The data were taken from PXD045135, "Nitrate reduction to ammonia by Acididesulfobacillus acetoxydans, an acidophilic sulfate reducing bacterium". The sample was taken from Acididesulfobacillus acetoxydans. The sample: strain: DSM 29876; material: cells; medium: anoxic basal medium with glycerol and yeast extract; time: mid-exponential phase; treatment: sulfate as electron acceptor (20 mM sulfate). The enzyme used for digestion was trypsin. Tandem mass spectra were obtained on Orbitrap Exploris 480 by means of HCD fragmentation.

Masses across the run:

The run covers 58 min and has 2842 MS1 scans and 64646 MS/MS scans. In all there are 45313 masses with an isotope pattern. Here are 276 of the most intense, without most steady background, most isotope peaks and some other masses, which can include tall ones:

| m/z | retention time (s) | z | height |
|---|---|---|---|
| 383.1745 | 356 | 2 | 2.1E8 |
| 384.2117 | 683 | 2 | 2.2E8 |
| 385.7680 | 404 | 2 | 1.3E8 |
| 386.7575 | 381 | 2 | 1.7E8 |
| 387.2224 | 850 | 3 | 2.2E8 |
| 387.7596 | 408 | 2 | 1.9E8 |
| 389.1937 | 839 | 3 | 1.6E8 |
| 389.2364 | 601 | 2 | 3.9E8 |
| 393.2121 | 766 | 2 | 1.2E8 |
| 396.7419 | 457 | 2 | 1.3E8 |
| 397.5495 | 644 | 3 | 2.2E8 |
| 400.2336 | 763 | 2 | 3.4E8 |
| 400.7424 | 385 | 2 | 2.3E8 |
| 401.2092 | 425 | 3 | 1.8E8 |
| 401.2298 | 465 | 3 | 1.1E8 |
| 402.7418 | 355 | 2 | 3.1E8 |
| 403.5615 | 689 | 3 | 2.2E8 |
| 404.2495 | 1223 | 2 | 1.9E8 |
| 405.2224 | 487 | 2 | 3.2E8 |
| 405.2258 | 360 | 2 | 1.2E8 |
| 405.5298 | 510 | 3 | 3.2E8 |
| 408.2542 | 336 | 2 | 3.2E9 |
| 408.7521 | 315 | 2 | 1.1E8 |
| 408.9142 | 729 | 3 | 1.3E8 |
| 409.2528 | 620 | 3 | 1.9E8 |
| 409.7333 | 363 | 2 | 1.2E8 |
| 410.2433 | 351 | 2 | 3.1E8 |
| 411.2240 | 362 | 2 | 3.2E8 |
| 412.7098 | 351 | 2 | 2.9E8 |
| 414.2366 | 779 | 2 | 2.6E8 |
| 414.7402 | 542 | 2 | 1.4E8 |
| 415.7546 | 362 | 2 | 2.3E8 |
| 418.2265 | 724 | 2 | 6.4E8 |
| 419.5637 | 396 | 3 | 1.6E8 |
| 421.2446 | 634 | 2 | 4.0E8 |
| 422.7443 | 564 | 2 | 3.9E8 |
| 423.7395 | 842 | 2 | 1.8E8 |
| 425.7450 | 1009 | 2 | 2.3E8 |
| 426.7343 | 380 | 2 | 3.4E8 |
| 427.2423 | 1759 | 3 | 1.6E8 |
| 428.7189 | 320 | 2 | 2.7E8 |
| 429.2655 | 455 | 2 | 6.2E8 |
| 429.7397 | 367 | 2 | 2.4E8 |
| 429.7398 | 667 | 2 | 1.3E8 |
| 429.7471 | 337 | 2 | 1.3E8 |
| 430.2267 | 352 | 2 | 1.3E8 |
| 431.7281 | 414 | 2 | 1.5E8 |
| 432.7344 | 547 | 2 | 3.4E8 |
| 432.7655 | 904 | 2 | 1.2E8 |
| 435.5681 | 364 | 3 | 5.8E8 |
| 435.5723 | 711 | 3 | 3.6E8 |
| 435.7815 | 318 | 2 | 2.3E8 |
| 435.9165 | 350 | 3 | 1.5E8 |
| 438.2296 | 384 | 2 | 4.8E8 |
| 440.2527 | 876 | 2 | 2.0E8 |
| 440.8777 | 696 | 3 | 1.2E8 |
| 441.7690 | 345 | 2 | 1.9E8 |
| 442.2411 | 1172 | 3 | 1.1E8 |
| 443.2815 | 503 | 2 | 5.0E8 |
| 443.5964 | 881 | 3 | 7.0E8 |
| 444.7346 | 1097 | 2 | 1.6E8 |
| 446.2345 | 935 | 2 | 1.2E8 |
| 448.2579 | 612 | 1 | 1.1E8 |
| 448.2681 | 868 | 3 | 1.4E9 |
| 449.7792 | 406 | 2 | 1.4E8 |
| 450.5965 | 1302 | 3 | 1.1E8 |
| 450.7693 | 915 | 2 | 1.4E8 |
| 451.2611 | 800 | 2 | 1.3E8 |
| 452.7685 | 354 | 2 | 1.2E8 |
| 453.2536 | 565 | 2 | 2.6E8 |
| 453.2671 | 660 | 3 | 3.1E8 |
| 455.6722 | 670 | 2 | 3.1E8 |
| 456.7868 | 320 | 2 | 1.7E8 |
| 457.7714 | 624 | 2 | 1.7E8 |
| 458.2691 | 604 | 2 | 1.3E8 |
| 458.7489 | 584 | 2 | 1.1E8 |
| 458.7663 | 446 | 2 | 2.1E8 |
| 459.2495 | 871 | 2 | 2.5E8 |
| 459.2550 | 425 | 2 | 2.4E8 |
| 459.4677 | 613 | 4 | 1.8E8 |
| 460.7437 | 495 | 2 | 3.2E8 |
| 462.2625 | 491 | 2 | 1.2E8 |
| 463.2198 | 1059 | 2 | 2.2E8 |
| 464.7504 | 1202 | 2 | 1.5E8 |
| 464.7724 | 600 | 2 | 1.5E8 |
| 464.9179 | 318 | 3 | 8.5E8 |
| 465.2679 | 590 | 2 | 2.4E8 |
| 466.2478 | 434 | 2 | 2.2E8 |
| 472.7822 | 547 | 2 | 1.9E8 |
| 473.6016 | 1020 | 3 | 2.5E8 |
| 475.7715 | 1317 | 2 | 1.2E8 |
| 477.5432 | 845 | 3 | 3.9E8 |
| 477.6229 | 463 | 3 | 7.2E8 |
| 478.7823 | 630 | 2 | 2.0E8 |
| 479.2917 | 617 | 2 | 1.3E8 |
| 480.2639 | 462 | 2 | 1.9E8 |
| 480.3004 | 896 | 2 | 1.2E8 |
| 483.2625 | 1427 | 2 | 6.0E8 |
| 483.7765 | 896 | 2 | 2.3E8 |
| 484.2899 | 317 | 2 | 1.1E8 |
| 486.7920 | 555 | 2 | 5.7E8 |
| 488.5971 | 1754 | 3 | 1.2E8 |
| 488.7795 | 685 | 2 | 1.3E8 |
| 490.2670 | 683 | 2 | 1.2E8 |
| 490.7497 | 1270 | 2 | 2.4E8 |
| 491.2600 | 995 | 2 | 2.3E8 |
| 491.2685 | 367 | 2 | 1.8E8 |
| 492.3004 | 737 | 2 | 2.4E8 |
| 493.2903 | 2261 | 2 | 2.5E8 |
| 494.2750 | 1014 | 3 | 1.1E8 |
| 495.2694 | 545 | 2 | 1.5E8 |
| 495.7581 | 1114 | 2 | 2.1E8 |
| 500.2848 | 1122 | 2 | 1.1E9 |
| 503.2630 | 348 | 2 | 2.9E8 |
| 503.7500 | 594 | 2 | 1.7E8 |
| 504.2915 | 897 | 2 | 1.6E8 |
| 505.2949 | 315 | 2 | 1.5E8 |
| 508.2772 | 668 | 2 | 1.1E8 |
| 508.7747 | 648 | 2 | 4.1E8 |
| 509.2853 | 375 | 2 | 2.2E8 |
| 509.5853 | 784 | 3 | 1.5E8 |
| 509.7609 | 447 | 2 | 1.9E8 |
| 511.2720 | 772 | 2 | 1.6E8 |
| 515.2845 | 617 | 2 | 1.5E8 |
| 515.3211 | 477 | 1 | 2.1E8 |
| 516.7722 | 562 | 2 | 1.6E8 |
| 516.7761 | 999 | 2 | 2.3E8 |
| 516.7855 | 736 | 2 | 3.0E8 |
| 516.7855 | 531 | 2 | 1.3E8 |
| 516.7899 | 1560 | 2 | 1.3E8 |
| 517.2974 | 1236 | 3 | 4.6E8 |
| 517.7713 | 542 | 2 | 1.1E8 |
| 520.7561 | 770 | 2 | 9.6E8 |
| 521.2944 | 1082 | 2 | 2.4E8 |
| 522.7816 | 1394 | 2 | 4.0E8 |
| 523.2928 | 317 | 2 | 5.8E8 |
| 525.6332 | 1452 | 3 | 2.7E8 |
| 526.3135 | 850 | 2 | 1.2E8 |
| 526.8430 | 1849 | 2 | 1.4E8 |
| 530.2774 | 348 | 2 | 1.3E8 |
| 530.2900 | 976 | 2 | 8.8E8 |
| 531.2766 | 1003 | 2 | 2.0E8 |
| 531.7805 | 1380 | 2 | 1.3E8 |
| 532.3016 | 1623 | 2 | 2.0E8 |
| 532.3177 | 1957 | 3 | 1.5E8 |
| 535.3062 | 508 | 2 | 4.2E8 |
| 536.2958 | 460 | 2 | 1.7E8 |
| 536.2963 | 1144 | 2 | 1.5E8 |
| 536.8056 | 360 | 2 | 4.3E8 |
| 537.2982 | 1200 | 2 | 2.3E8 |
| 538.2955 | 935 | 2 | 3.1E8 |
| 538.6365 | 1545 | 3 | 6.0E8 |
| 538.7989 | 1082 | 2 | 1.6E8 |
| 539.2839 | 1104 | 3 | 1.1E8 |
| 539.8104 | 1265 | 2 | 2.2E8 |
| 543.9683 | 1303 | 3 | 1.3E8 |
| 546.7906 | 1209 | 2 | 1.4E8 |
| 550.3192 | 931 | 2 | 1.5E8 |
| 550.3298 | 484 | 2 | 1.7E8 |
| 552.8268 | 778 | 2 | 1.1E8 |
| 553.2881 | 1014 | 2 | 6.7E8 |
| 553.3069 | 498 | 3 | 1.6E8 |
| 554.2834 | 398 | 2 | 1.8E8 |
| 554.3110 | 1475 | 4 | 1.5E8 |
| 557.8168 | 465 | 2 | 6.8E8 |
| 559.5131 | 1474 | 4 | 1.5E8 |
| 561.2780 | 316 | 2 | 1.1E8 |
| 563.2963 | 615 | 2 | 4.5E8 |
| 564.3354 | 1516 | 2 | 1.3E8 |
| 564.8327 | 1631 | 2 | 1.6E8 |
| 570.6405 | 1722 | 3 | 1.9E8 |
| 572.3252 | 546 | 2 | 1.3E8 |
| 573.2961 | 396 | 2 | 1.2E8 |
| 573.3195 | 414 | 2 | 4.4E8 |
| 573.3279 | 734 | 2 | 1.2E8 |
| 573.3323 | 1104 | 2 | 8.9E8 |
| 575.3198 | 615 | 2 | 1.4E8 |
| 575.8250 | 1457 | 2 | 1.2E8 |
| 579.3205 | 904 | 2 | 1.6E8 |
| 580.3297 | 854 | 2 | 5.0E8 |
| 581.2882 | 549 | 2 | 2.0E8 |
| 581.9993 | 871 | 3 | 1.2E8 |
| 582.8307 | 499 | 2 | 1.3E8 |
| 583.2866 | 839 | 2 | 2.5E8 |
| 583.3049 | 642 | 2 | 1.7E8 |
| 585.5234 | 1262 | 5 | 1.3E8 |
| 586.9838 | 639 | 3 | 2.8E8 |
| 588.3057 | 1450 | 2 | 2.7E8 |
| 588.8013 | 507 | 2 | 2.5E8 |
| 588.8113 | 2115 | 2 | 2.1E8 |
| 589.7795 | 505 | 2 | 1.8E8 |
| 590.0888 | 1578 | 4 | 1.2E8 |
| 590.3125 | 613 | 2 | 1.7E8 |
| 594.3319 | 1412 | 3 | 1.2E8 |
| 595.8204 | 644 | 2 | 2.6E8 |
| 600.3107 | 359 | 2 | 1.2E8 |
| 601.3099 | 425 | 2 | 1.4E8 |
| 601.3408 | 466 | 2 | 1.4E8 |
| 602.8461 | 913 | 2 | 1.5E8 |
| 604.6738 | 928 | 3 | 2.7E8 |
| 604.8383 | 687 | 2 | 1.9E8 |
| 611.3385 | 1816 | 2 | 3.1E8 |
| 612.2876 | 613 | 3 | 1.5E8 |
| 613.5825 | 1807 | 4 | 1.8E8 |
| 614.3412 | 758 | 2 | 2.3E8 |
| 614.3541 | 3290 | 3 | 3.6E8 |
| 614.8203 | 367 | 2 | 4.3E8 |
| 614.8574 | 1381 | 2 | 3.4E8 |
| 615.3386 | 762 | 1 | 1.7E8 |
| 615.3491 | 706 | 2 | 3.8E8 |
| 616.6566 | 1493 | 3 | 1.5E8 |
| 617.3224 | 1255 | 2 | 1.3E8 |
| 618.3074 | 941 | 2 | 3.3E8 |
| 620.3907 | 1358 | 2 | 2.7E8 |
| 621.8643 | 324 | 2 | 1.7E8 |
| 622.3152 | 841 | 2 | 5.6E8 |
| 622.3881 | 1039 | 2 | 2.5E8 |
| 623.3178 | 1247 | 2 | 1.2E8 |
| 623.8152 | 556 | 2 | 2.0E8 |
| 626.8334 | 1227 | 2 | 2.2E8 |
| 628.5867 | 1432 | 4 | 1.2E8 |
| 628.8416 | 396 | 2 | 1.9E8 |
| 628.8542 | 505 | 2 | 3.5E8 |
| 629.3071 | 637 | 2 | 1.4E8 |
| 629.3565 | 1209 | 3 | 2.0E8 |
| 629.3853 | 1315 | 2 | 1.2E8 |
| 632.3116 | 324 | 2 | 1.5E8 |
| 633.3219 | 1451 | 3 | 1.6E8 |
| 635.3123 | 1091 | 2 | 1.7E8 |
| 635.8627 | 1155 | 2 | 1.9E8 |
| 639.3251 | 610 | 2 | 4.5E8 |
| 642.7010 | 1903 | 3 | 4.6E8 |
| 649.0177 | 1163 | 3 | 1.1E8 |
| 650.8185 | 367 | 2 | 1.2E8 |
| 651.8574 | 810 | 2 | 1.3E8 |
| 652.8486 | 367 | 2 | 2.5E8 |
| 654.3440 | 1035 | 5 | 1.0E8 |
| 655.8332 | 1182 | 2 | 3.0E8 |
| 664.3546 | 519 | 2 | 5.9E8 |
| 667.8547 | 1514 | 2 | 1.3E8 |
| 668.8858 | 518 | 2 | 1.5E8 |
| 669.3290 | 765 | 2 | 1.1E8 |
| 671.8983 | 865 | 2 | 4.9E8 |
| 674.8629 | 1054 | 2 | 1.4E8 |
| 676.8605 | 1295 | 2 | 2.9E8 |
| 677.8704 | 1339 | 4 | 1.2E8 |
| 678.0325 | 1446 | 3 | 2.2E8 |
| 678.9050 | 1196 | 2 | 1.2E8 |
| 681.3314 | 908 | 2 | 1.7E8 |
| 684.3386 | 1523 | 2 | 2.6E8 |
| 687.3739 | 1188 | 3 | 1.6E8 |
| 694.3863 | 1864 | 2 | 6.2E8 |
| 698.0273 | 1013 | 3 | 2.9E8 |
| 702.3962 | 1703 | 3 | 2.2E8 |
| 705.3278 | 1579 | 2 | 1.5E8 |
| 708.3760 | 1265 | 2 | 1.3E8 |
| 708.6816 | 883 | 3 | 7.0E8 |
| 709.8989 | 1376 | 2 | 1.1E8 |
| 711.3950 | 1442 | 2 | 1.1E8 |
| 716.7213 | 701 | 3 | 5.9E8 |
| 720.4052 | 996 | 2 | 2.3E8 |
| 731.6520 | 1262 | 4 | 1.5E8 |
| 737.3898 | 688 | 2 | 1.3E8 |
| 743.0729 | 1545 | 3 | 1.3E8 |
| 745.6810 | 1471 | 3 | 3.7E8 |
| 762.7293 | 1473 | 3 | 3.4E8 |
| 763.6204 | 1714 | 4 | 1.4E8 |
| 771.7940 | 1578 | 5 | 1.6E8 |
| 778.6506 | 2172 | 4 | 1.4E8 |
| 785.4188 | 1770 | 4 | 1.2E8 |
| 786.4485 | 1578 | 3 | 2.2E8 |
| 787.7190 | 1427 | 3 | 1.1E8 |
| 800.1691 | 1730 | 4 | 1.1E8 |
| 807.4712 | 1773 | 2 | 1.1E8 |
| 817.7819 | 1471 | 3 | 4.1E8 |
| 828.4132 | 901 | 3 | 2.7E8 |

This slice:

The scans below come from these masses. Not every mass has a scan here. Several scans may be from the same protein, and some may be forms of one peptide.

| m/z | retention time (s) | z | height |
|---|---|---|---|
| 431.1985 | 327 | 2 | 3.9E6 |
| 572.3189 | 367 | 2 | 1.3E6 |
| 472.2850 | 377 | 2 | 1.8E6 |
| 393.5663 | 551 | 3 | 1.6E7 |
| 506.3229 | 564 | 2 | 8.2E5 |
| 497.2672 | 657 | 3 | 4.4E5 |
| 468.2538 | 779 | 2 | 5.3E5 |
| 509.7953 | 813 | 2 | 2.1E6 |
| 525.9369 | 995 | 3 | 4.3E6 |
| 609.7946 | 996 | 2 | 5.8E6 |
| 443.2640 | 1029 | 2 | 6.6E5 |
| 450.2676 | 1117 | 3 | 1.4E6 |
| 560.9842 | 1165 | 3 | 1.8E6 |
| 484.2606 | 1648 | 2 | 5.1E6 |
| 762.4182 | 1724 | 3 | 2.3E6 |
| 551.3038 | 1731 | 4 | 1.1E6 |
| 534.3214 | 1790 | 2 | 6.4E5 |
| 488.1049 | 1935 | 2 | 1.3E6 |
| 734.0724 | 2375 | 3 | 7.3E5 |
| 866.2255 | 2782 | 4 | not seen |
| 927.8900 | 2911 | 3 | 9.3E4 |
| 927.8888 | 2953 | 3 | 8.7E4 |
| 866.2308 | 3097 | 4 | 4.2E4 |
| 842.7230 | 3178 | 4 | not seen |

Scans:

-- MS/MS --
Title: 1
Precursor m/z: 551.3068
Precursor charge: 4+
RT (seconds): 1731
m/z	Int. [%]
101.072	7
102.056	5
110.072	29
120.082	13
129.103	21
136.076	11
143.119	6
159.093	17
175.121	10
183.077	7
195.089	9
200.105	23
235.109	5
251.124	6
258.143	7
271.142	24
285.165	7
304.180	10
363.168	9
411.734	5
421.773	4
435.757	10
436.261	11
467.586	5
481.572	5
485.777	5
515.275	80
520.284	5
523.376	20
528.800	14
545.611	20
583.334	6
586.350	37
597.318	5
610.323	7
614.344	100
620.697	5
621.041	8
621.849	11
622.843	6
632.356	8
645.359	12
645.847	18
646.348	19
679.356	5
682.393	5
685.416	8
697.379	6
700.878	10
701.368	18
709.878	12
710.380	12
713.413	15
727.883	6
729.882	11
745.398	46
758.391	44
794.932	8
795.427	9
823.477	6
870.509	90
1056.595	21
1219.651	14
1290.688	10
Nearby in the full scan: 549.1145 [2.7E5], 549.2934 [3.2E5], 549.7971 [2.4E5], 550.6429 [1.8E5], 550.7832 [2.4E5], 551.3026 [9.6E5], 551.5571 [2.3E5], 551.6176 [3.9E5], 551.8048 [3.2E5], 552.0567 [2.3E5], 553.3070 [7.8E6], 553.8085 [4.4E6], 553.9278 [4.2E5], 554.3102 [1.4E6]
Ions assigned:
614.344 b5
870.509 y7
515.275 b4
745.398 y12^2+
586.350 a5
271.142 int(AQA)
200.105 int(AQ)
1056.595 y8
646.348 y10^2+ isotope
645.847 y10^2+
701.368 y11-17^2+
159.093 immonium W
713.413 b6
1219.651 y9
528.800 y8^2+
120.082 immonium F
710.380 y11^2+ isotope
645.359 y5
709.878 y11^2+
136.076 immonium Y
700.878 y11-18^2+
175.121 y1
435.757 y7^2+
304.180 b2
1290.688 y10
363.168 int(QAY)
795.427 y13^2+ isotope
685.416 a6
794.932 y13^2+
258.143 b4^2+
101.072 immonium Q
610.323 y9^2+
102.056 immonium E
597.318 b5-17
235.109 int(AY)
520.284 y8-17^2+
Putative IDs:
1. RFPNVVAQAYWPKEEVLR: 0.99

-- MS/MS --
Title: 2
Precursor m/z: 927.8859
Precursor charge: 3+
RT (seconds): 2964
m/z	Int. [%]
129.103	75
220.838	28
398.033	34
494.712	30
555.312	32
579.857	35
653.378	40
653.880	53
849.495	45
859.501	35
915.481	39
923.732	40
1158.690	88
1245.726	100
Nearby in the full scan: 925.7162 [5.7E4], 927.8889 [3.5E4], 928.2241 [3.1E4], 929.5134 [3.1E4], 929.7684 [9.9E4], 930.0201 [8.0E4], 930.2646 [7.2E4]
Ions assigned:
1245.726 y11
1158.690 y10
653.880 b12-18^2+ isotope
849.495 y7
653.378 b12-18^2+
579.857 y10^2+
555.312 b10^2+
Putative IDs:
1. ANVIKPMNQILTLVSPVISTPLYLR with an M+1 precursor: 0.60

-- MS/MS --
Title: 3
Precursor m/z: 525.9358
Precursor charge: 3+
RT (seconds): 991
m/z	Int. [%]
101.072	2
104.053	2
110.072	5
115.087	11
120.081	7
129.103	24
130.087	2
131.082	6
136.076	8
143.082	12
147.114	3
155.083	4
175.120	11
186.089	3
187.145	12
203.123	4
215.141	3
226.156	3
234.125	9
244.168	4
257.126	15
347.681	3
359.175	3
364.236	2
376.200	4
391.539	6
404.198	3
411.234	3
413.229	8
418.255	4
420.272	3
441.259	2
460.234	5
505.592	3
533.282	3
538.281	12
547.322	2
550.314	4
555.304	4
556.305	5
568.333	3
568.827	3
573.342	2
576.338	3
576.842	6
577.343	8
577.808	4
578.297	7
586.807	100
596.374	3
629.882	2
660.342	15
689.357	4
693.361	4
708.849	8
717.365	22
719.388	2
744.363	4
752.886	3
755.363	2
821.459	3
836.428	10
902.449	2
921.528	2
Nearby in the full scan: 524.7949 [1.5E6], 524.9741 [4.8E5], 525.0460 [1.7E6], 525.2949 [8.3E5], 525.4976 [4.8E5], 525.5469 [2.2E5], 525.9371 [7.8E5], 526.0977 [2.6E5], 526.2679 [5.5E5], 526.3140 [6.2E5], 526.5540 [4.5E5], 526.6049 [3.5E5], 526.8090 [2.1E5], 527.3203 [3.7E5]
Ions assigned:
586.807 y11^2+
717.365 y13^2+
257.126 b3
660.342 y12^2+
538.281 y10^2+
143.082 b2
175.120 y1
115.087 a2
708.849 y13-17^2+
578.297 y11-17^2+
120.081 immonium F
460.234 y8^2+
418.255 y3
577.808 y11-18^2+
376.200 a4
744.363 y14-17^2+
155.083 int(PG)
359.175 int(NFP)
752.886 y14^2+
186.089 int(AN)
404.198 b4
533.282 y4
Putative IDs:
1. AANFPGVGVTEDSRR: 0.99

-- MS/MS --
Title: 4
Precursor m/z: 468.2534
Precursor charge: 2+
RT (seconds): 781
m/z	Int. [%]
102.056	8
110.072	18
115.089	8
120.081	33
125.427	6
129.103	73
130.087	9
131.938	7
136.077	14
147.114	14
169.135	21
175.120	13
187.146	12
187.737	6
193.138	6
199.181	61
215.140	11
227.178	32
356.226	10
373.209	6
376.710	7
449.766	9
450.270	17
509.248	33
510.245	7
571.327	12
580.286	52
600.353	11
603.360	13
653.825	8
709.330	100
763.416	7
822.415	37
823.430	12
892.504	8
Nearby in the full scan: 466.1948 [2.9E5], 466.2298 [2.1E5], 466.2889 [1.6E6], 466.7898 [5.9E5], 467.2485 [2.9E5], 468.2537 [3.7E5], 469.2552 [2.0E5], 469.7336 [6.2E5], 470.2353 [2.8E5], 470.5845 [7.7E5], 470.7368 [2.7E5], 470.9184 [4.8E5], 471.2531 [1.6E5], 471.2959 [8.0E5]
Ions assigned:
709.330 y7
199.181 a2
580.286 y6
822.415 y8
509.248 y5
227.178 b2
136.077 immonium Y
175.120 y1
102.056 immonium E
Putative IDs:
1. ILEAGGYGR: 0.99

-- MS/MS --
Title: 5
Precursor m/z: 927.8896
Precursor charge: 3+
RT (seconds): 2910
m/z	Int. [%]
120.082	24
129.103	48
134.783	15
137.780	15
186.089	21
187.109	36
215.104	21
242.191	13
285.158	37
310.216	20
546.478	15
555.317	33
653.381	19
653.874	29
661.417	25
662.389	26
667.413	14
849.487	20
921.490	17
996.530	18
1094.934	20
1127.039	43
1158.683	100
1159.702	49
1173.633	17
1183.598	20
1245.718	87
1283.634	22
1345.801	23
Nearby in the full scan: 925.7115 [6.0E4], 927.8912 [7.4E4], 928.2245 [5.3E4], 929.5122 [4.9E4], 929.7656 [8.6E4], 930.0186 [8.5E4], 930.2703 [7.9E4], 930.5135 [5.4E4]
Ions assigned:
1158.683 y10
1245.718 y11
285.158 b3
187.109 int(VS)
555.317 b10^2+
653.874 b12-17^2+
662.389 b12^2+
661.417 y5
186.089 b2
310.216 int(PVI)
849.487 y7
653.381 b12-18^2+
996.530 b9
Putative IDs:
1. ANVIKPMNQILTLVSPVISTPLYLR with an M+1 precursor: 0.90

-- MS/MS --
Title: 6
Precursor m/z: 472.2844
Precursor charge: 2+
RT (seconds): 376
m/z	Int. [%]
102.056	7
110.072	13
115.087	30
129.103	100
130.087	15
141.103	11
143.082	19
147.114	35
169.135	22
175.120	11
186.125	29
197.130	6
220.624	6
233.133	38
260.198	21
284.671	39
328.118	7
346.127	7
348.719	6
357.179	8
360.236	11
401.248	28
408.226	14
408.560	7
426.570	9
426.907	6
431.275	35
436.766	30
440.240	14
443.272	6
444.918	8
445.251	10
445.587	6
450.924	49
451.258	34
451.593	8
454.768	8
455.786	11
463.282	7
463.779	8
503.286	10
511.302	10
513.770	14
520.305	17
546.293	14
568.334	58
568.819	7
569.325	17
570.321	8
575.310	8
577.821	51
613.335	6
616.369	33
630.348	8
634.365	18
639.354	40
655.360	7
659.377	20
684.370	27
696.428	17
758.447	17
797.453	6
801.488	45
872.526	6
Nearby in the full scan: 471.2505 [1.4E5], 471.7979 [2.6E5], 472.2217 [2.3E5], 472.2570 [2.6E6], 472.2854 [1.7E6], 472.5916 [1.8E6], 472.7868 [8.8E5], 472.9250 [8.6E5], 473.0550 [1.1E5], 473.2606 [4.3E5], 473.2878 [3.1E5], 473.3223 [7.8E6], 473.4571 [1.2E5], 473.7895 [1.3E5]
Ions assigned:
129.103 y1-18
801.488 y7
147.114 y1
616.369 y5
436.766 y8^2+
115.087 a2
401.248 y7^2+
684.370 b7
260.198 y2
143.082 b2
130.087 y1-17
503.286 y4
357.179 int(LNE)
463.779 precursor-18^2+ isotope
463.282 precursor-18^2+
102.056 immonium E
872.526 y8
797.453 b8
Putative IDs:
1. AAGKLNEIK: 0.99
Apparently also in the isolation window: M(+15.99)LDETLKHAGRK/3 at m/z 472.26, with y3 360.236, y4 431.275, y5 568.334, y6 696.428

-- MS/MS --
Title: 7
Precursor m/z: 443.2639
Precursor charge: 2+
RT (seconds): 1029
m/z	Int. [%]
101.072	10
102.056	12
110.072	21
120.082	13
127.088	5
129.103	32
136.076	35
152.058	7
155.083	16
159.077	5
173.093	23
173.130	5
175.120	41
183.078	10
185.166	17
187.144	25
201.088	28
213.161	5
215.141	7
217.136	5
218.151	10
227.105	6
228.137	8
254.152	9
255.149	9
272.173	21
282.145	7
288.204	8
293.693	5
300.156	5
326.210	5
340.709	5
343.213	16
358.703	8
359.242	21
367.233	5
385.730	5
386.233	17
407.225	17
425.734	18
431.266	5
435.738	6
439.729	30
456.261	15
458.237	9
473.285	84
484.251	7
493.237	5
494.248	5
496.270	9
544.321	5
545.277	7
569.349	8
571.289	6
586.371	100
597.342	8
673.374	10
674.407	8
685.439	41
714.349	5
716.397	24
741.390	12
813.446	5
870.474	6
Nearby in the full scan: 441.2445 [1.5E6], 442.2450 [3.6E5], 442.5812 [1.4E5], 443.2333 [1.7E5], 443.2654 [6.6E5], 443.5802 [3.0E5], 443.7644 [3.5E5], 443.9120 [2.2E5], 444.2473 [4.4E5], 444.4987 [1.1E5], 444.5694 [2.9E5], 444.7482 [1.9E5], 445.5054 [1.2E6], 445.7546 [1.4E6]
Ions assigned:
586.371 y5
473.285 y4
685.439 y6
175.120 y1
201.088 b2
173.093 a2
359.242 y3
185.166 int(VL-28)
456.261 y4-17
102.056 a1
183.078 b2-18
569.349 y5-17
228.137 int(LN)
288.204 y2
282.145 b3-18
300.156 b3
213.161 int(VL)
Putative IDs:
1. EAVLNAIR: 0.99
Apparently also in the isolation window: LRDEGIGHLYASDAPR/4 at m/z 443.23, with y2 272.173, y3 343.213, y4 458.237, b5 571.289, b7 741.390

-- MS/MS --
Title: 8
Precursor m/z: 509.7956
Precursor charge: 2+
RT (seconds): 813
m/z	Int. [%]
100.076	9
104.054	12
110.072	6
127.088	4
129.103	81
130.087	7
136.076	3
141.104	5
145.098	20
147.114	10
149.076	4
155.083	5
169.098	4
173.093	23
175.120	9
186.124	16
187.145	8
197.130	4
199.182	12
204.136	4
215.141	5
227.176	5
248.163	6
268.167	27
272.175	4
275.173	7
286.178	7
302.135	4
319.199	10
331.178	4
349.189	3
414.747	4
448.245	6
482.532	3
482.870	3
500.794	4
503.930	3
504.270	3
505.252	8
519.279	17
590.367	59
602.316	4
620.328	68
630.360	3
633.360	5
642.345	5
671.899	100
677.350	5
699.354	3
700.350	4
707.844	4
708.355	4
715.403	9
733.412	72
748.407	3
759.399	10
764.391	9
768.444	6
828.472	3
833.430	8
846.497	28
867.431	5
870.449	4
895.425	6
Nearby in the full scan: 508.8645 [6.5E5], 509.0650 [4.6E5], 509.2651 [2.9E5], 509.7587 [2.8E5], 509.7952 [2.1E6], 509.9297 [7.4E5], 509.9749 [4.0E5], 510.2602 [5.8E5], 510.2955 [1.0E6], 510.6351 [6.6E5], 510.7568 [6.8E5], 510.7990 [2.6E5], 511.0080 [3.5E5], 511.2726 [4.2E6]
Ions assigned:
129.103 y1-18
733.412 y7
620.328 y6
846.497 y8
268.167 b3-18
173.093 b2
145.098 a2
519.279 y5
199.182 int(IL-28)
147.114 y1
319.199 y3
715.403 y7-18
187.145 int(TI-28)
130.087 y1-17
286.178 b3
248.163 y2
448.245 y4
155.083 b2-18
227.176 int(IL)
215.141 int(TI)
197.130 int(TI-18)
602.316 y6-18
500.794 precursor-18^2+
302.135 int(TAE)
414.747 y8-18^2+
Putative IDs:
1. ATILTAEATK: 0.99
Apparently also in the isolation window: LMRFESMKTEAGK/3 at m/z 509.93, with y2 204.136, y3 275.173, y6 633.360, b5 677.350, b7 895.425

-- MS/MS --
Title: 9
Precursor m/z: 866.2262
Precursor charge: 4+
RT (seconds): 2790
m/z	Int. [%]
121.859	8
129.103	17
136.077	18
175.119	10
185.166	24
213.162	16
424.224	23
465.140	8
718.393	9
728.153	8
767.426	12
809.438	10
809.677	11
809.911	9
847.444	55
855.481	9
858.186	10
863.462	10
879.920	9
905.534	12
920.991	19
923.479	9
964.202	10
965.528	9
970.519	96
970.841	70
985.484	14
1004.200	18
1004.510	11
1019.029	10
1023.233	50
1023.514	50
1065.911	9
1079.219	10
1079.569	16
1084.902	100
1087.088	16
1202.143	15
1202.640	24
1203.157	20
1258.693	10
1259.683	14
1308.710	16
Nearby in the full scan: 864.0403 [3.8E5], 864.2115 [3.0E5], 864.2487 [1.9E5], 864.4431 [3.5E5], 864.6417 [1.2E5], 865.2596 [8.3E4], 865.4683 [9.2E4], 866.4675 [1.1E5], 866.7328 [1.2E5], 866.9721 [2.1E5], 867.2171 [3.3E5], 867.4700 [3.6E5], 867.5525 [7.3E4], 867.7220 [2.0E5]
Ions assigned:
847.444 y7
1202.640 b22^2+ isotope
424.224 y7^2+
136.077 immonium Y
1087.088 b20^2+
1202.143 b22^2+
1004.510 y18^2+
1258.693 b23^2+
175.119 y1
855.481 b16^2+
965.528 b9-18
Putative IDs:
1. ALGLTEREIARPFVGVVNSYTELVPGHMHLR: 0.60

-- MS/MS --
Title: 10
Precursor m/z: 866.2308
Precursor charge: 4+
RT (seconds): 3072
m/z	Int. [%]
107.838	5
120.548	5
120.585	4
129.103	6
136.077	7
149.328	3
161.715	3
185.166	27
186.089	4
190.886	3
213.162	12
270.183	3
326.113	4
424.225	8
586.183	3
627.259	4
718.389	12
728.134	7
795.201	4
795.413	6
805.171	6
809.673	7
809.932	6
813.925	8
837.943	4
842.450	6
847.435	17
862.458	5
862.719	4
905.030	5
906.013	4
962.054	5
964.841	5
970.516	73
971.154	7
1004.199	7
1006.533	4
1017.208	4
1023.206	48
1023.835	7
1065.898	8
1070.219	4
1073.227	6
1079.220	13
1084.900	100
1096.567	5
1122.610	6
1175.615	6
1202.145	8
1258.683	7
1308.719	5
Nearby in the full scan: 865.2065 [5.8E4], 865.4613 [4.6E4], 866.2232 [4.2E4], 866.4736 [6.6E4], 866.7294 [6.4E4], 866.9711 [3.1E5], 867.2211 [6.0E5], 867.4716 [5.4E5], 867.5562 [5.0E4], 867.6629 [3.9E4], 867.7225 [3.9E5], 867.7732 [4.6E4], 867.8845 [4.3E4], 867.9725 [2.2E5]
Ions assigned:
847.435 y7
1202.145 b22^2+
424.225 y7^2+
1258.683 b23^2+
136.077 immonium Y
905.030 b17^2+
962.054 b18^2+
Putative IDs:
1. ALGLTEREIARPFVGVVNSYTELVPGHMHLR: 0.60

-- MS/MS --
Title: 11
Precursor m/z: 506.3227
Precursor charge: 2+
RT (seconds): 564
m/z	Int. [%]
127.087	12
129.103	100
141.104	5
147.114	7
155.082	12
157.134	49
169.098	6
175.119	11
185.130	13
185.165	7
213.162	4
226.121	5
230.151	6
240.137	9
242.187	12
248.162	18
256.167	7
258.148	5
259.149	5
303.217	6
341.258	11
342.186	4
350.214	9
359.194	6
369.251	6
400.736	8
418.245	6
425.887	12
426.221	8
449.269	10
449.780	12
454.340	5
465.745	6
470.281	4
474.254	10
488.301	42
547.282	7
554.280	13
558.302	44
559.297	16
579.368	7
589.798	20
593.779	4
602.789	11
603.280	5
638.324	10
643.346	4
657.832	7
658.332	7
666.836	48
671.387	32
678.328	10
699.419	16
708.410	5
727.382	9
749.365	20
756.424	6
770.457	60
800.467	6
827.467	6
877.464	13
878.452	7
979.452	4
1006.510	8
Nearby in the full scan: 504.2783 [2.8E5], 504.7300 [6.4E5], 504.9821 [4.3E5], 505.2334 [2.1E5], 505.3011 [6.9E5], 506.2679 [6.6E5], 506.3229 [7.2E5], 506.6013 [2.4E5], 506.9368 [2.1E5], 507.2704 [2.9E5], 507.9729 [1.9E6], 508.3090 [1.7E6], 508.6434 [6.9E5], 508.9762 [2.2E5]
Ions assigned:
770.457 y7
558.302 y5
671.387 y6
242.187 b2
449.780 y8^2+
175.119 y1
341.258 b3
454.340 b4
Putative IDs:
1. IKVLPQSAR: 0.99
Apparently also in the isolation window: ALGPATEKAMEDRK/3 at m/z 506.27, with y1 147.114, b2 185.130, y2 303.217, y3 418.245, y4 547.282, y5 678.328, y6 749.365, y7 877.464, y8 1006.510

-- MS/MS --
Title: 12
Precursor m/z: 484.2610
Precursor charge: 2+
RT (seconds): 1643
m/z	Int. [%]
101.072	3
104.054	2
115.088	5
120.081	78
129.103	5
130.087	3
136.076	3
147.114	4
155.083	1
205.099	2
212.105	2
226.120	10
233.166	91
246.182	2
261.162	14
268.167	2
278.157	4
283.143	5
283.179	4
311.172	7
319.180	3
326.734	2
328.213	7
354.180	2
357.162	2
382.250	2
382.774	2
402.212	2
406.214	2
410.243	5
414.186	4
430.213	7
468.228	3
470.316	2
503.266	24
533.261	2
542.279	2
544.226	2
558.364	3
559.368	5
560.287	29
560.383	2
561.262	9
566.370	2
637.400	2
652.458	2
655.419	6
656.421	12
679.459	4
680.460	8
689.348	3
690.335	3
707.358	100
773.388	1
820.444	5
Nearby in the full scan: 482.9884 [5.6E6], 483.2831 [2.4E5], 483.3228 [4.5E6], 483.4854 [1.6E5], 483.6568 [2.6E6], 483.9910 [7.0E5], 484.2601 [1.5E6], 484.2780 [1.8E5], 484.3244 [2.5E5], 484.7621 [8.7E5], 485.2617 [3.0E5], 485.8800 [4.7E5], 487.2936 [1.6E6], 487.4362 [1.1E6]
Ions assigned:
707.358 y6
233.166 a2
120.081 immonium F
560.287 y5
503.266 y4
261.162 b2
226.120 int(PQ)
430.213 int(FGPQ)
820.444 y7
283.143 int(GPQ)
129.103 y1-18
278.157 y2
147.114 y1
101.072 immonium Q
690.335 y6-17
130.087 y1-17
402.212 y7-17^2+
406.214 y3
205.099 int(FG)
357.162 int(PQM)
354.180 y6^2+
104.054 immonium M
155.083 int(GP)
Putative IDs:
1. FIFGPQMK: 0.99

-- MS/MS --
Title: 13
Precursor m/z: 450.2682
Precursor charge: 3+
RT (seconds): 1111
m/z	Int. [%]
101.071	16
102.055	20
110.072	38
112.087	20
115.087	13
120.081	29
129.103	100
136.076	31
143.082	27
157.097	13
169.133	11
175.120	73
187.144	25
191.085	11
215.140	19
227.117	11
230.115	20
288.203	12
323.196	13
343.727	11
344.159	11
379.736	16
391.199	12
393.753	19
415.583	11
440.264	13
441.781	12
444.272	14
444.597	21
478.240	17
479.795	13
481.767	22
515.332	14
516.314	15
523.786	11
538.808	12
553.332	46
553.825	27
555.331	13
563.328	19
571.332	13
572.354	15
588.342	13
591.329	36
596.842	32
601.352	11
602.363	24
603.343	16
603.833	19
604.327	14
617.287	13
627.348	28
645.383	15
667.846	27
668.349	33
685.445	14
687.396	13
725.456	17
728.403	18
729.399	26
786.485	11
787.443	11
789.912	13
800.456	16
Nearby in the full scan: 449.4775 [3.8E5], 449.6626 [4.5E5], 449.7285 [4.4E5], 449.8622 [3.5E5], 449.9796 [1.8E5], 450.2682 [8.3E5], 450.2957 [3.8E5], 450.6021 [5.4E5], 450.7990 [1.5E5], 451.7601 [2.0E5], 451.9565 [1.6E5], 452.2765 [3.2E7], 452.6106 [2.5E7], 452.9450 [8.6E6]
Ions assigned:
175.120 y1
553.332 y10^2+
591.329 b5
120.081 immonium F
444.597 precursor-17^3+
112.087 immonium R-17
478.240 b4
379.736 y7^2+
645.383 y6
323.196 y6^2+
479.795 y9^2+
571.332 y5-17
227.117 b2-17
Putative IDs:
1. SRFSILGSAVRR: 0.99

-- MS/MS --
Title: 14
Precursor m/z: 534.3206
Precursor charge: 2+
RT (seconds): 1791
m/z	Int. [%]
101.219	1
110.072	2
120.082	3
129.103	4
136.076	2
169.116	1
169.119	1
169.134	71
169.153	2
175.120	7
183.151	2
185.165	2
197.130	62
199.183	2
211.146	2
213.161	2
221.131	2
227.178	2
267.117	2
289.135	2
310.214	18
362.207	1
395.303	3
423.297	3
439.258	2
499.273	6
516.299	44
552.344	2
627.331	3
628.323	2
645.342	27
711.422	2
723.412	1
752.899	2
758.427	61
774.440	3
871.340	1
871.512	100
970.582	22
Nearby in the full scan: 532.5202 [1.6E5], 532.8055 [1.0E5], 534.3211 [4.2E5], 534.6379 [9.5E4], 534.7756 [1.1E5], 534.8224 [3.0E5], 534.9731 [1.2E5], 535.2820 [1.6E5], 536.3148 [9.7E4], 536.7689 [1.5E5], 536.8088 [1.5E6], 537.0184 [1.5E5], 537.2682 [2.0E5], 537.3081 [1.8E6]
Ions assigned:
871.512 y9
169.134 a2
197.130 b2
758.427 y8
310.214 b3
183.151 int(PL-28)
211.146 int(PL)
Putative IDs:
1. VPLTAARVPGS: 0.30

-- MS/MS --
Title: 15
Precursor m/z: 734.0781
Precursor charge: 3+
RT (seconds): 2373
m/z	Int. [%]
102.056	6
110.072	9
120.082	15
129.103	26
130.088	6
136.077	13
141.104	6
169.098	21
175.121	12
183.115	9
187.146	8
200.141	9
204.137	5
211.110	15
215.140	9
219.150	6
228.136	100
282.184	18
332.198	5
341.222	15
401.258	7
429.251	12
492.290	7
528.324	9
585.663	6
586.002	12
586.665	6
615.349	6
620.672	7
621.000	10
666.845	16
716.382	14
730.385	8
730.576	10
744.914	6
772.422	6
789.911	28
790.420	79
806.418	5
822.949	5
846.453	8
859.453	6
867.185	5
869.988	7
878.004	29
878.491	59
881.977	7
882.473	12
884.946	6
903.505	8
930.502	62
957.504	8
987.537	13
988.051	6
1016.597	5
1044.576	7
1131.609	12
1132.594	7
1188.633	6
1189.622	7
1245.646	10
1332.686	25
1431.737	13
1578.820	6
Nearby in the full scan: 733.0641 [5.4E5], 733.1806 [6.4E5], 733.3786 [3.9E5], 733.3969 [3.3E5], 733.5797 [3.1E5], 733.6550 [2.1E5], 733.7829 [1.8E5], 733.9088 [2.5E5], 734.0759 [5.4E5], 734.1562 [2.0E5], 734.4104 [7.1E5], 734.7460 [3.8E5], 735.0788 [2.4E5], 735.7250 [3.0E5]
Ions assigned:
228.136 b2
790.420 y7
930.502 y18^2+
789.911 y15^2+
129.103 y1-18
1332.686 y13
169.098 int(PA)
282.184 int(LPA)
666.845 y13^2+
120.082 immonium F
211.110 b2-17
341.222 b3
716.382 y14^2+
1431.737 y14
429.251 int(PAIF)
1131.609 y10
882.473 y17^2+ isotope
1245.646 y12
621.000 y18^3+ isotope
200.141 a2
528.324 int(PAIFV)
846.453 y16^2+
903.505 y8
492.290 b5-17
620.672 y18^3+
881.977 y17^2+
772.422 y7-18
1578.820 y15
1188.633 y11
102.056 immonium E
141.104 int(PA-28)
130.088 y1-17
204.137 y2
332.198 int(AIF)
Putative IDs:
1. LNLPAIFVSGGPMLPGRFEGK: 0.99

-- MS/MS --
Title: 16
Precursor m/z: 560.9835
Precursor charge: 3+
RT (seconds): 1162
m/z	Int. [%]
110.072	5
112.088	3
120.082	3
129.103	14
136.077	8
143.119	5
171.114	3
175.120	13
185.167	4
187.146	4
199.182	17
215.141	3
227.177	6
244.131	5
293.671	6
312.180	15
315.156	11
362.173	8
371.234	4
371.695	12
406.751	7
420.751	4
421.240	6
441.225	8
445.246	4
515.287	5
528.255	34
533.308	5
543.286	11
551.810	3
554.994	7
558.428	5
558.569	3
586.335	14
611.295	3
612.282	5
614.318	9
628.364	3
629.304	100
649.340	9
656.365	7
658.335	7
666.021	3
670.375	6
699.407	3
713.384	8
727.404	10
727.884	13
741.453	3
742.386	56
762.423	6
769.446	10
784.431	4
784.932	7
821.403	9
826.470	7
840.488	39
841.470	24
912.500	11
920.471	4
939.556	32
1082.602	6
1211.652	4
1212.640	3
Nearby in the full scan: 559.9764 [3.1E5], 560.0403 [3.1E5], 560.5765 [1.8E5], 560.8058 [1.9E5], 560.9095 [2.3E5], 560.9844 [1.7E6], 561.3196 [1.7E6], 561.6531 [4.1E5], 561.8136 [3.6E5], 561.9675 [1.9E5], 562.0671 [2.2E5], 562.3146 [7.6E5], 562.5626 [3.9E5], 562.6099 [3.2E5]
Ions assigned:
629.304 y5
742.386 y6
840.488 b8
528.255 y4
939.556 b9
199.182 a2
312.180 y2
727.884 y13^2+
175.120 y1
371.695 y6^2+
912.500 y8
315.156 y5^2+
769.446 b7
441.225 y3
656.365 b6
784.932 y14^2+ isotope
670.375 y12^2+
1082.602 y10
227.177 b2
612.282 y5-17
143.119 int(GI-28)
244.131 int(DK)
110.072 immonium H
784.431 y14^2+
187.146 int(IT-28)
1211.652 y11
420.751 b8^2+
741.453 a7
112.088 immonium R-17
215.141 int(IT)
171.114 int(GI)
611.295 y5-18
Putative IDs:
1. ILDKEGIAVITSEHR: 0.99

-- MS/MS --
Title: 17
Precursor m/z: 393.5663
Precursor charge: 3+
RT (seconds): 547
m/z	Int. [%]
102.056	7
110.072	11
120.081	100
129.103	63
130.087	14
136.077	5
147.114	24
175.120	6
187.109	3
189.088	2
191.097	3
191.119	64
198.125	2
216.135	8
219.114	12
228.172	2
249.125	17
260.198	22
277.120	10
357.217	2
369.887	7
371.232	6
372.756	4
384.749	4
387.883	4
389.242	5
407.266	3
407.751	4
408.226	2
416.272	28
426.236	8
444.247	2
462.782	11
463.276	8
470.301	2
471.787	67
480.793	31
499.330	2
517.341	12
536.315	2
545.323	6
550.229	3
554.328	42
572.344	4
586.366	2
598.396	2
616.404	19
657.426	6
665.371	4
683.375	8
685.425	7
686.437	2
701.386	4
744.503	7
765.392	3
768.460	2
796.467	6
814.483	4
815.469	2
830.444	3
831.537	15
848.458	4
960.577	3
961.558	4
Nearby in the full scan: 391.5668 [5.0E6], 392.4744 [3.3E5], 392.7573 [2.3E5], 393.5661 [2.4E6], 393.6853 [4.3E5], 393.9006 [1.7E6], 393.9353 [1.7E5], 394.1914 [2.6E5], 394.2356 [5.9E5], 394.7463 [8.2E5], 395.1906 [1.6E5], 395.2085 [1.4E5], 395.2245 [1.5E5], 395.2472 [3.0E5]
Ions assigned:
120.081 immonium F
471.787 y8-18^2+
191.119 a2
129.103 y1-18
554.328 y9^2+
480.793 y8^2+
416.272 y7^2+
147.114 y1
260.198 y2
616.404 y5
249.125 int(FE-28)
831.537 y7
130.087 y1-17
219.114 b2
517.341 y4
277.120 int(FE)
216.135 int(SK)
369.887 y9^3+
744.503 y6
102.056 immonium E
371.232 y3-18
545.323 y9-18^2+
389.242 y3
372.756 y6^2+
407.266 y7-18^2+
960.577 y8
444.247 int(ESKV)
470.301 int(VKEL)
598.396 y5-18
228.172 int(KV)
499.330 y4-18
198.125 int(SK-18)
357.217 int(VKE)
Putative IDs:
1. AFESKVKELK: 0.99

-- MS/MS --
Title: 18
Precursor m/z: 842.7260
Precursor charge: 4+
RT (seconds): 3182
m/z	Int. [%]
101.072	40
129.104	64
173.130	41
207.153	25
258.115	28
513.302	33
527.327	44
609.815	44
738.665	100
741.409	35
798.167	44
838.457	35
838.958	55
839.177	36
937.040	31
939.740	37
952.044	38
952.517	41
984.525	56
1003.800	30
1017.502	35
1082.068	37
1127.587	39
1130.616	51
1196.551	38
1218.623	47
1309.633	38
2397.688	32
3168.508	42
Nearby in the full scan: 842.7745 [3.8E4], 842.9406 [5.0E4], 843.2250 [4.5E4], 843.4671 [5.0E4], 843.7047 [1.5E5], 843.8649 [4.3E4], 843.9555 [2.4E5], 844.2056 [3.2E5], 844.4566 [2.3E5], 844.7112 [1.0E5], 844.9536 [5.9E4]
Ions assigned: none made
Putative IDs: no reliable match

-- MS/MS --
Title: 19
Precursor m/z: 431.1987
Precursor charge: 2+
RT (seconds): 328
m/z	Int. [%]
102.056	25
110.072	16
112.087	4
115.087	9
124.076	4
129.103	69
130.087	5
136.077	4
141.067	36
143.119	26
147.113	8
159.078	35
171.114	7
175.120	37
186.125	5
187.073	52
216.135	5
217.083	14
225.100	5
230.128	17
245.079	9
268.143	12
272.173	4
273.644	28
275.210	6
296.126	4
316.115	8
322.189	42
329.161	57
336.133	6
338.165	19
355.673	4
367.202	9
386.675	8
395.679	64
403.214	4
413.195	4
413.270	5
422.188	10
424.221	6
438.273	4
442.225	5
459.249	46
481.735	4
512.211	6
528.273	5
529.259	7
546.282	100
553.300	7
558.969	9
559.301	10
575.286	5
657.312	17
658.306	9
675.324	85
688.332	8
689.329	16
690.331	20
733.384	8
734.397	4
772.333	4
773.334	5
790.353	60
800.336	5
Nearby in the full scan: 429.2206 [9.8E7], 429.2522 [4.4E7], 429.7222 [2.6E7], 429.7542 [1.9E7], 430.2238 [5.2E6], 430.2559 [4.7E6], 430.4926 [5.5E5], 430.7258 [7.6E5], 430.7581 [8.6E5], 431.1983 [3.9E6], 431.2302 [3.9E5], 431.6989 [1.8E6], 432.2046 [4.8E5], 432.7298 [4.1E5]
Ions assigned:
546.282 y4
675.324 y5
395.679 y6^2+
790.353 y6
329.161 y5-18^2+
187.073 b2
459.249 y3
322.189 y2
175.120 y1
159.078 a2
273.644 y4^2+
102.056 immonium E
338.165 y5^2+
657.312 y5-18
110.072 immonium H
217.083 int(ES)
245.079 int(DE)
316.115 b3
386.675 y6-18^2+
529.259 y4-17
442.225 y3-17
528.273 y4-18
225.100 int(SH)
112.087 immonium R-17
Putative IDs:
1. ADESHFR: 0.99

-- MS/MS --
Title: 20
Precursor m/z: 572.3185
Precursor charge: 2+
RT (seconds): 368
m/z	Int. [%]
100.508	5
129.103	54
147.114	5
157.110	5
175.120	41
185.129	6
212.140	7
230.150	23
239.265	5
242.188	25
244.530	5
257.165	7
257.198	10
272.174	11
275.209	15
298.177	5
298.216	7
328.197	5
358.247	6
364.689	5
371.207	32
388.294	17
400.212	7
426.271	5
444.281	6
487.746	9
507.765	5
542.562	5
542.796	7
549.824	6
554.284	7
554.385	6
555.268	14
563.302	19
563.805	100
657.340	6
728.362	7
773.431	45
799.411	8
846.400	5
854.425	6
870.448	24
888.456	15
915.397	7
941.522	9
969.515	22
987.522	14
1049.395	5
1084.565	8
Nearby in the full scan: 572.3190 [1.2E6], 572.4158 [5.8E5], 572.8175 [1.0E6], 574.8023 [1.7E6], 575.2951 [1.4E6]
Ions assigned:
563.805 precursor-17^2+
773.431 y8
175.120 y1
371.207 b3
870.448 b9
969.515 b10
888.456 y9
987.522 y10
941.522 a10
799.411 b8
257.165 y2-17
400.212 b8^2+
728.362 b7
657.340 b6
364.689 b7^2+
328.197 y3-17
157.110 y1-18
Putative IDs:
1. RVDSQAAAAVR: 0.99

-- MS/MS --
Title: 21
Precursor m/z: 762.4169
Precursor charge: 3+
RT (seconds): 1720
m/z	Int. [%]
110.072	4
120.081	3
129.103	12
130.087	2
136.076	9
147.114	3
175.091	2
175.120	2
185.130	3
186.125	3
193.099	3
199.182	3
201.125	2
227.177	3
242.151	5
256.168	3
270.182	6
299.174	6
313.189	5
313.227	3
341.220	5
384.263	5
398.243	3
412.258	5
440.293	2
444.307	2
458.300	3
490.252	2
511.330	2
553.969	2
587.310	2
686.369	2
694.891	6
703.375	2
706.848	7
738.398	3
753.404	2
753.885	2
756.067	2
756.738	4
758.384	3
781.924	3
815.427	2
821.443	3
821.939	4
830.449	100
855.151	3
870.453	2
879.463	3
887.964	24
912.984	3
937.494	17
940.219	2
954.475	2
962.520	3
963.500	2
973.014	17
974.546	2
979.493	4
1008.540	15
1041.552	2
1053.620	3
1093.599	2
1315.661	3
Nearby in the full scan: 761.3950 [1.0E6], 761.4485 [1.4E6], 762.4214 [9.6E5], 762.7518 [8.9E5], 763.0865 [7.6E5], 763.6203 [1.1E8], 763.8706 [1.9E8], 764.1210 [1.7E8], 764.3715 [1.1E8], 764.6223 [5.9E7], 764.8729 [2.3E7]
Ions assigned:
830.449 y16^2+
887.964 y17^2+
973.014 y19^2+
937.494 y18^2+
1008.540 y20^2+
129.103 a2
136.076 immonium Y
270.182 b3
694.891 y13^2+
299.174 int(GGAI)
242.151 int(GIA)
412.258 b5
313.189 int(GIAA)
341.220 b4
384.263 a5
821.939 y16-17^2+
756.738 precursor-17^3+
781.924 y15^2+
879.463 b10-18
199.182 int(IL-28)
227.177 int(IL)
738.398 y14^2+
1315.661 b14
821.443 y16-18^2+
185.130 int(IA)
256.168 int(IAA)
313.227 a4
1093.599 y22^2+
175.120 y1
444.307 y3
511.330 b6
686.369 y13-17^2+
Putative IDs:
1. VGIAAVDPSSPYTGGAILGDRIR: 0.99

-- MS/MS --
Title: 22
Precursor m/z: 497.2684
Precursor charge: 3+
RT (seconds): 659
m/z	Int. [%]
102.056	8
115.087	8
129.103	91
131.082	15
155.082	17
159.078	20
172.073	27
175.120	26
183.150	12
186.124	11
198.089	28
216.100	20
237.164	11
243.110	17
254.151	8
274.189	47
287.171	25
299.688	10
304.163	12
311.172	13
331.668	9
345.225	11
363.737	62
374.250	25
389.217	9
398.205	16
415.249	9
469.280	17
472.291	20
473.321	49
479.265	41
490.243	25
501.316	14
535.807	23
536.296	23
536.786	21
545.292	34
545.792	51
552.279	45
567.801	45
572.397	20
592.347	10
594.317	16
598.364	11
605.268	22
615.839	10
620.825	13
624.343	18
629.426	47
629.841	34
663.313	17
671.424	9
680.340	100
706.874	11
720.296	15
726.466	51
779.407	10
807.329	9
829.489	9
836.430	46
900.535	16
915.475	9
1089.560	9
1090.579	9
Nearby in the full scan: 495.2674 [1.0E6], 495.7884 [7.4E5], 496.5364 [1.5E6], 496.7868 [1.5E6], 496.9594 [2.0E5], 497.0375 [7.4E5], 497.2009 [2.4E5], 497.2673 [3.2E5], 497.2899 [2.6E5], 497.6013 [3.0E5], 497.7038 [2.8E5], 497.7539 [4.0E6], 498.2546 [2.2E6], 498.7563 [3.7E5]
Ions assigned:
567.801 y11^2+
172.073 b2
175.120 y1
535.807 y11-64^2+
472.291 y4
624.343 y12^2+
243.110 b3
900.535 y9
592.347 y12-64^2+
615.839 y12-17^2+
829.489 y8
415.249 y8^2+
671.424 y6
Putative IDs:
1. GNALSM(+15.99)ASAAKPISR: 0.90
Apparently also in the isolation window: ASGVQYDVR/2 at m/z 497.75, with b2 159.078, b3 216.100, y2 274.189, y3 389.217, y4 552.279, y5 680.340, y6 779.407, y7 836.430

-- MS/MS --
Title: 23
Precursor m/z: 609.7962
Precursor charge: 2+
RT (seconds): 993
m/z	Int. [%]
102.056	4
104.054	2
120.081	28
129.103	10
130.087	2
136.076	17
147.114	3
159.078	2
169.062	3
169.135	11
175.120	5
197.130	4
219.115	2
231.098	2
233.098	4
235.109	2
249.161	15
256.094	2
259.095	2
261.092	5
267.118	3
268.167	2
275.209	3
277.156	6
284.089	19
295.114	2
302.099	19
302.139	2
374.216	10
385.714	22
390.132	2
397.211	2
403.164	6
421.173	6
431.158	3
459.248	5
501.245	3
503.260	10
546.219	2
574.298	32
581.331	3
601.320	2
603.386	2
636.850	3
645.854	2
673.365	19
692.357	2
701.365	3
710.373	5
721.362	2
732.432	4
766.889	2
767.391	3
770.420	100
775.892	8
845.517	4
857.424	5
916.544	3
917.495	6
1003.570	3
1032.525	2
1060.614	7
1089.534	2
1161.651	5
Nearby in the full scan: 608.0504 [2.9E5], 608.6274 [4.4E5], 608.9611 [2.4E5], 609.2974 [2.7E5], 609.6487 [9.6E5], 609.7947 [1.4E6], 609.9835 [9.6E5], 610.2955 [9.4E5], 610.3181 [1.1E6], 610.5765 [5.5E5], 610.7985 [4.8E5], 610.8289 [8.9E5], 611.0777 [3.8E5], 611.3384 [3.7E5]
Ions assigned:
770.420 y8
574.298 y6
120.081 immonium F
385.714 y8^2+
302.099 b3
673.365 y7
284.089 b3-18
169.135 int(PV-28)
374.216 y4
503.260 y5
917.495 y9
459.248 y9^2+
175.120 y1
197.130 int(PV)
102.056 a1
169.062 b2-18
431.158 b4-18
1032.525 y10
1089.534 y11
268.167 int(PVA)
159.078 a2
397.211 int(PVAE)
546.219 b5
Putative IDs:
1. EGDFPVAEGAAR: 0.99
Apparently also in the isolation window: IYMEETGSALEEAKKK/3 at m/z 609.65, with y1 147.114, y2 275.209, b2 277.156, y5 603.386, y6 732.432, y7 845.517, y11 1161.651

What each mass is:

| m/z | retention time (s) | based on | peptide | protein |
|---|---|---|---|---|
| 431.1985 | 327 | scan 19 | ADESHFR | Penicillin binding protein transpeptidase domain (A0A8S0WQV9) |
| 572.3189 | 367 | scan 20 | RVDSQAAAAVR | Penicillin binding protein transpeptidase domain (A0A8S0WQV9) |
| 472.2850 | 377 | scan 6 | AAGKLNEIK | Probable membrane transporter protein (A0A8S0XB26) |
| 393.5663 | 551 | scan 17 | AFESKVKELK | Probable membrane transporter protein (A0A8S0XB26) |
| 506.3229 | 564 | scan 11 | IKVLPQSAR | Riboflavin synthase (A0A8S0VXE9) |
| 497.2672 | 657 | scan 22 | GNALSM(+15.99)ASAAKPISR | Polymerase beta nucleotidyltransferase domain-containing protein (A0A8S0XV38) |
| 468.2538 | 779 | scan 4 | ILEAGGYGR | ArgK protein (A0A8S0XWU0) |
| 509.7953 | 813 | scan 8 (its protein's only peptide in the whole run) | ATILTAEATK | Protein QmcA (A0A8S0X3P3) (rests on one peptide) |
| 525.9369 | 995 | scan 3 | AANFPGVGVTEDSRR | Penicillin binding protein transpeptidase domain (A0A8S0WQV9) |
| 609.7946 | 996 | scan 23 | EGDFPVAEGAAR | DegT/DnrJ/EryC1/StrS aminotransferase family (A0A8S0VVJ4) |
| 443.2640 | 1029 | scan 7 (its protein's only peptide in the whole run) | EAVLNAIR | FAD dependent oxidoreductase (A0A8S0WX01) (rests on one peptide) |
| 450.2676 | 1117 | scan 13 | SRFSILGSAVRR | DsrC-like domain protein (A0A8S0WAB5) |
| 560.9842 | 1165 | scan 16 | ILDKEGIAVITSEHR | DsrC-like domain protein (A0A8S0WAB5) |
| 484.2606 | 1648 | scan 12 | FIFGPQMK | DegT/DnrJ/EryC1/StrS aminotransferase family (A0A8S0VVJ4) |
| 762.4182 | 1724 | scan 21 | VGIAAVDPSSPYTGGAILGDRIR | ArgK protein (A0A8S0XWU0) |
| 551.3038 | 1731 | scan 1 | RFPNVVAQAYWPKEEVLR | Polymerase beta nucleotidyltransferase domain-containing protein (A0A8S0XV38) |
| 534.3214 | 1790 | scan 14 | VPLTAARVPGS (only a guess) | Penicillin binding protein transpeptidase domain (A0A8S0WQV9), if the peptide is right |
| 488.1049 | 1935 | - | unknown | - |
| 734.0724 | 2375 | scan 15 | LNLPAIFVSGGPMLPGRFEGK | ilvD |
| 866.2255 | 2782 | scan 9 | ALGLTEREIARPFVGVVNSYTELVPGHMHLR (uncertain) | ilvD, if the peptide is right |
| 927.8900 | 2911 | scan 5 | ANVIKPMNQILTLVSPVISTPLYLR with an M+1 precursor | Probable membrane transporter protein (A0A8S0XB26) |
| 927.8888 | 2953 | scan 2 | ANVIKPMNQILTLVSPVISTPLYLR with an M+1 precursor (uncertain) | Probable membrane transporter protein (A0A8S0XB26), if the peptide is right |
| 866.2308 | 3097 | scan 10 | ALGLTEREIARPFVGVVNSYTELVPGHMHLR (uncertain) | ilvD, if the peptide is right |
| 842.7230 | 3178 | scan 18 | unknown | - |

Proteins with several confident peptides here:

- Scans 1 and 22: 2 peptides of Polymerase beta nucleotidyltransferase domain-containing protein (DEACI_0636, A0A8S0XV38). These scans cover residues 76-90 and 165-182 of its 213 residues.
- Scans 3, 19 and 20: 3 peptides of Penicillin binding protein transpeptidase domain (DEACI_0195, A0A8S0WQV9). These scans cover residues 44-50 and 125-150 of its 685 residues. Scan 14 may belong here too.
- Scans 4 and 21: 2 peptides of ArgK protein (DEACI_1921, A0A8S0XWU0). These scans cover residues 79-101 and 135-143 of its 320 residues.
- Scans 5, 6 and 17: 3 peptides of Probable membrane transporter protein (DEACI_1329, A0A8S0XB26). These scans cover residues 50-74 and 147-165 of its 318 residues. Scan 2 may belong here too.
- Scans 12 and 23: 2 peptides of DegT/DnrJ/EryC1/StrS aminotransferase family (DEACI_0259, A0A8S0VVJ4). These scans cover residues 32-39 and 327-338 of its 366 residues.
- Scans 13 and 16: 2 peptides of DsrC-like domain protein (DEACI_4132, A0A8S0WAB5). These scans cover residues 2-13 and 36-50 of its 115 residues.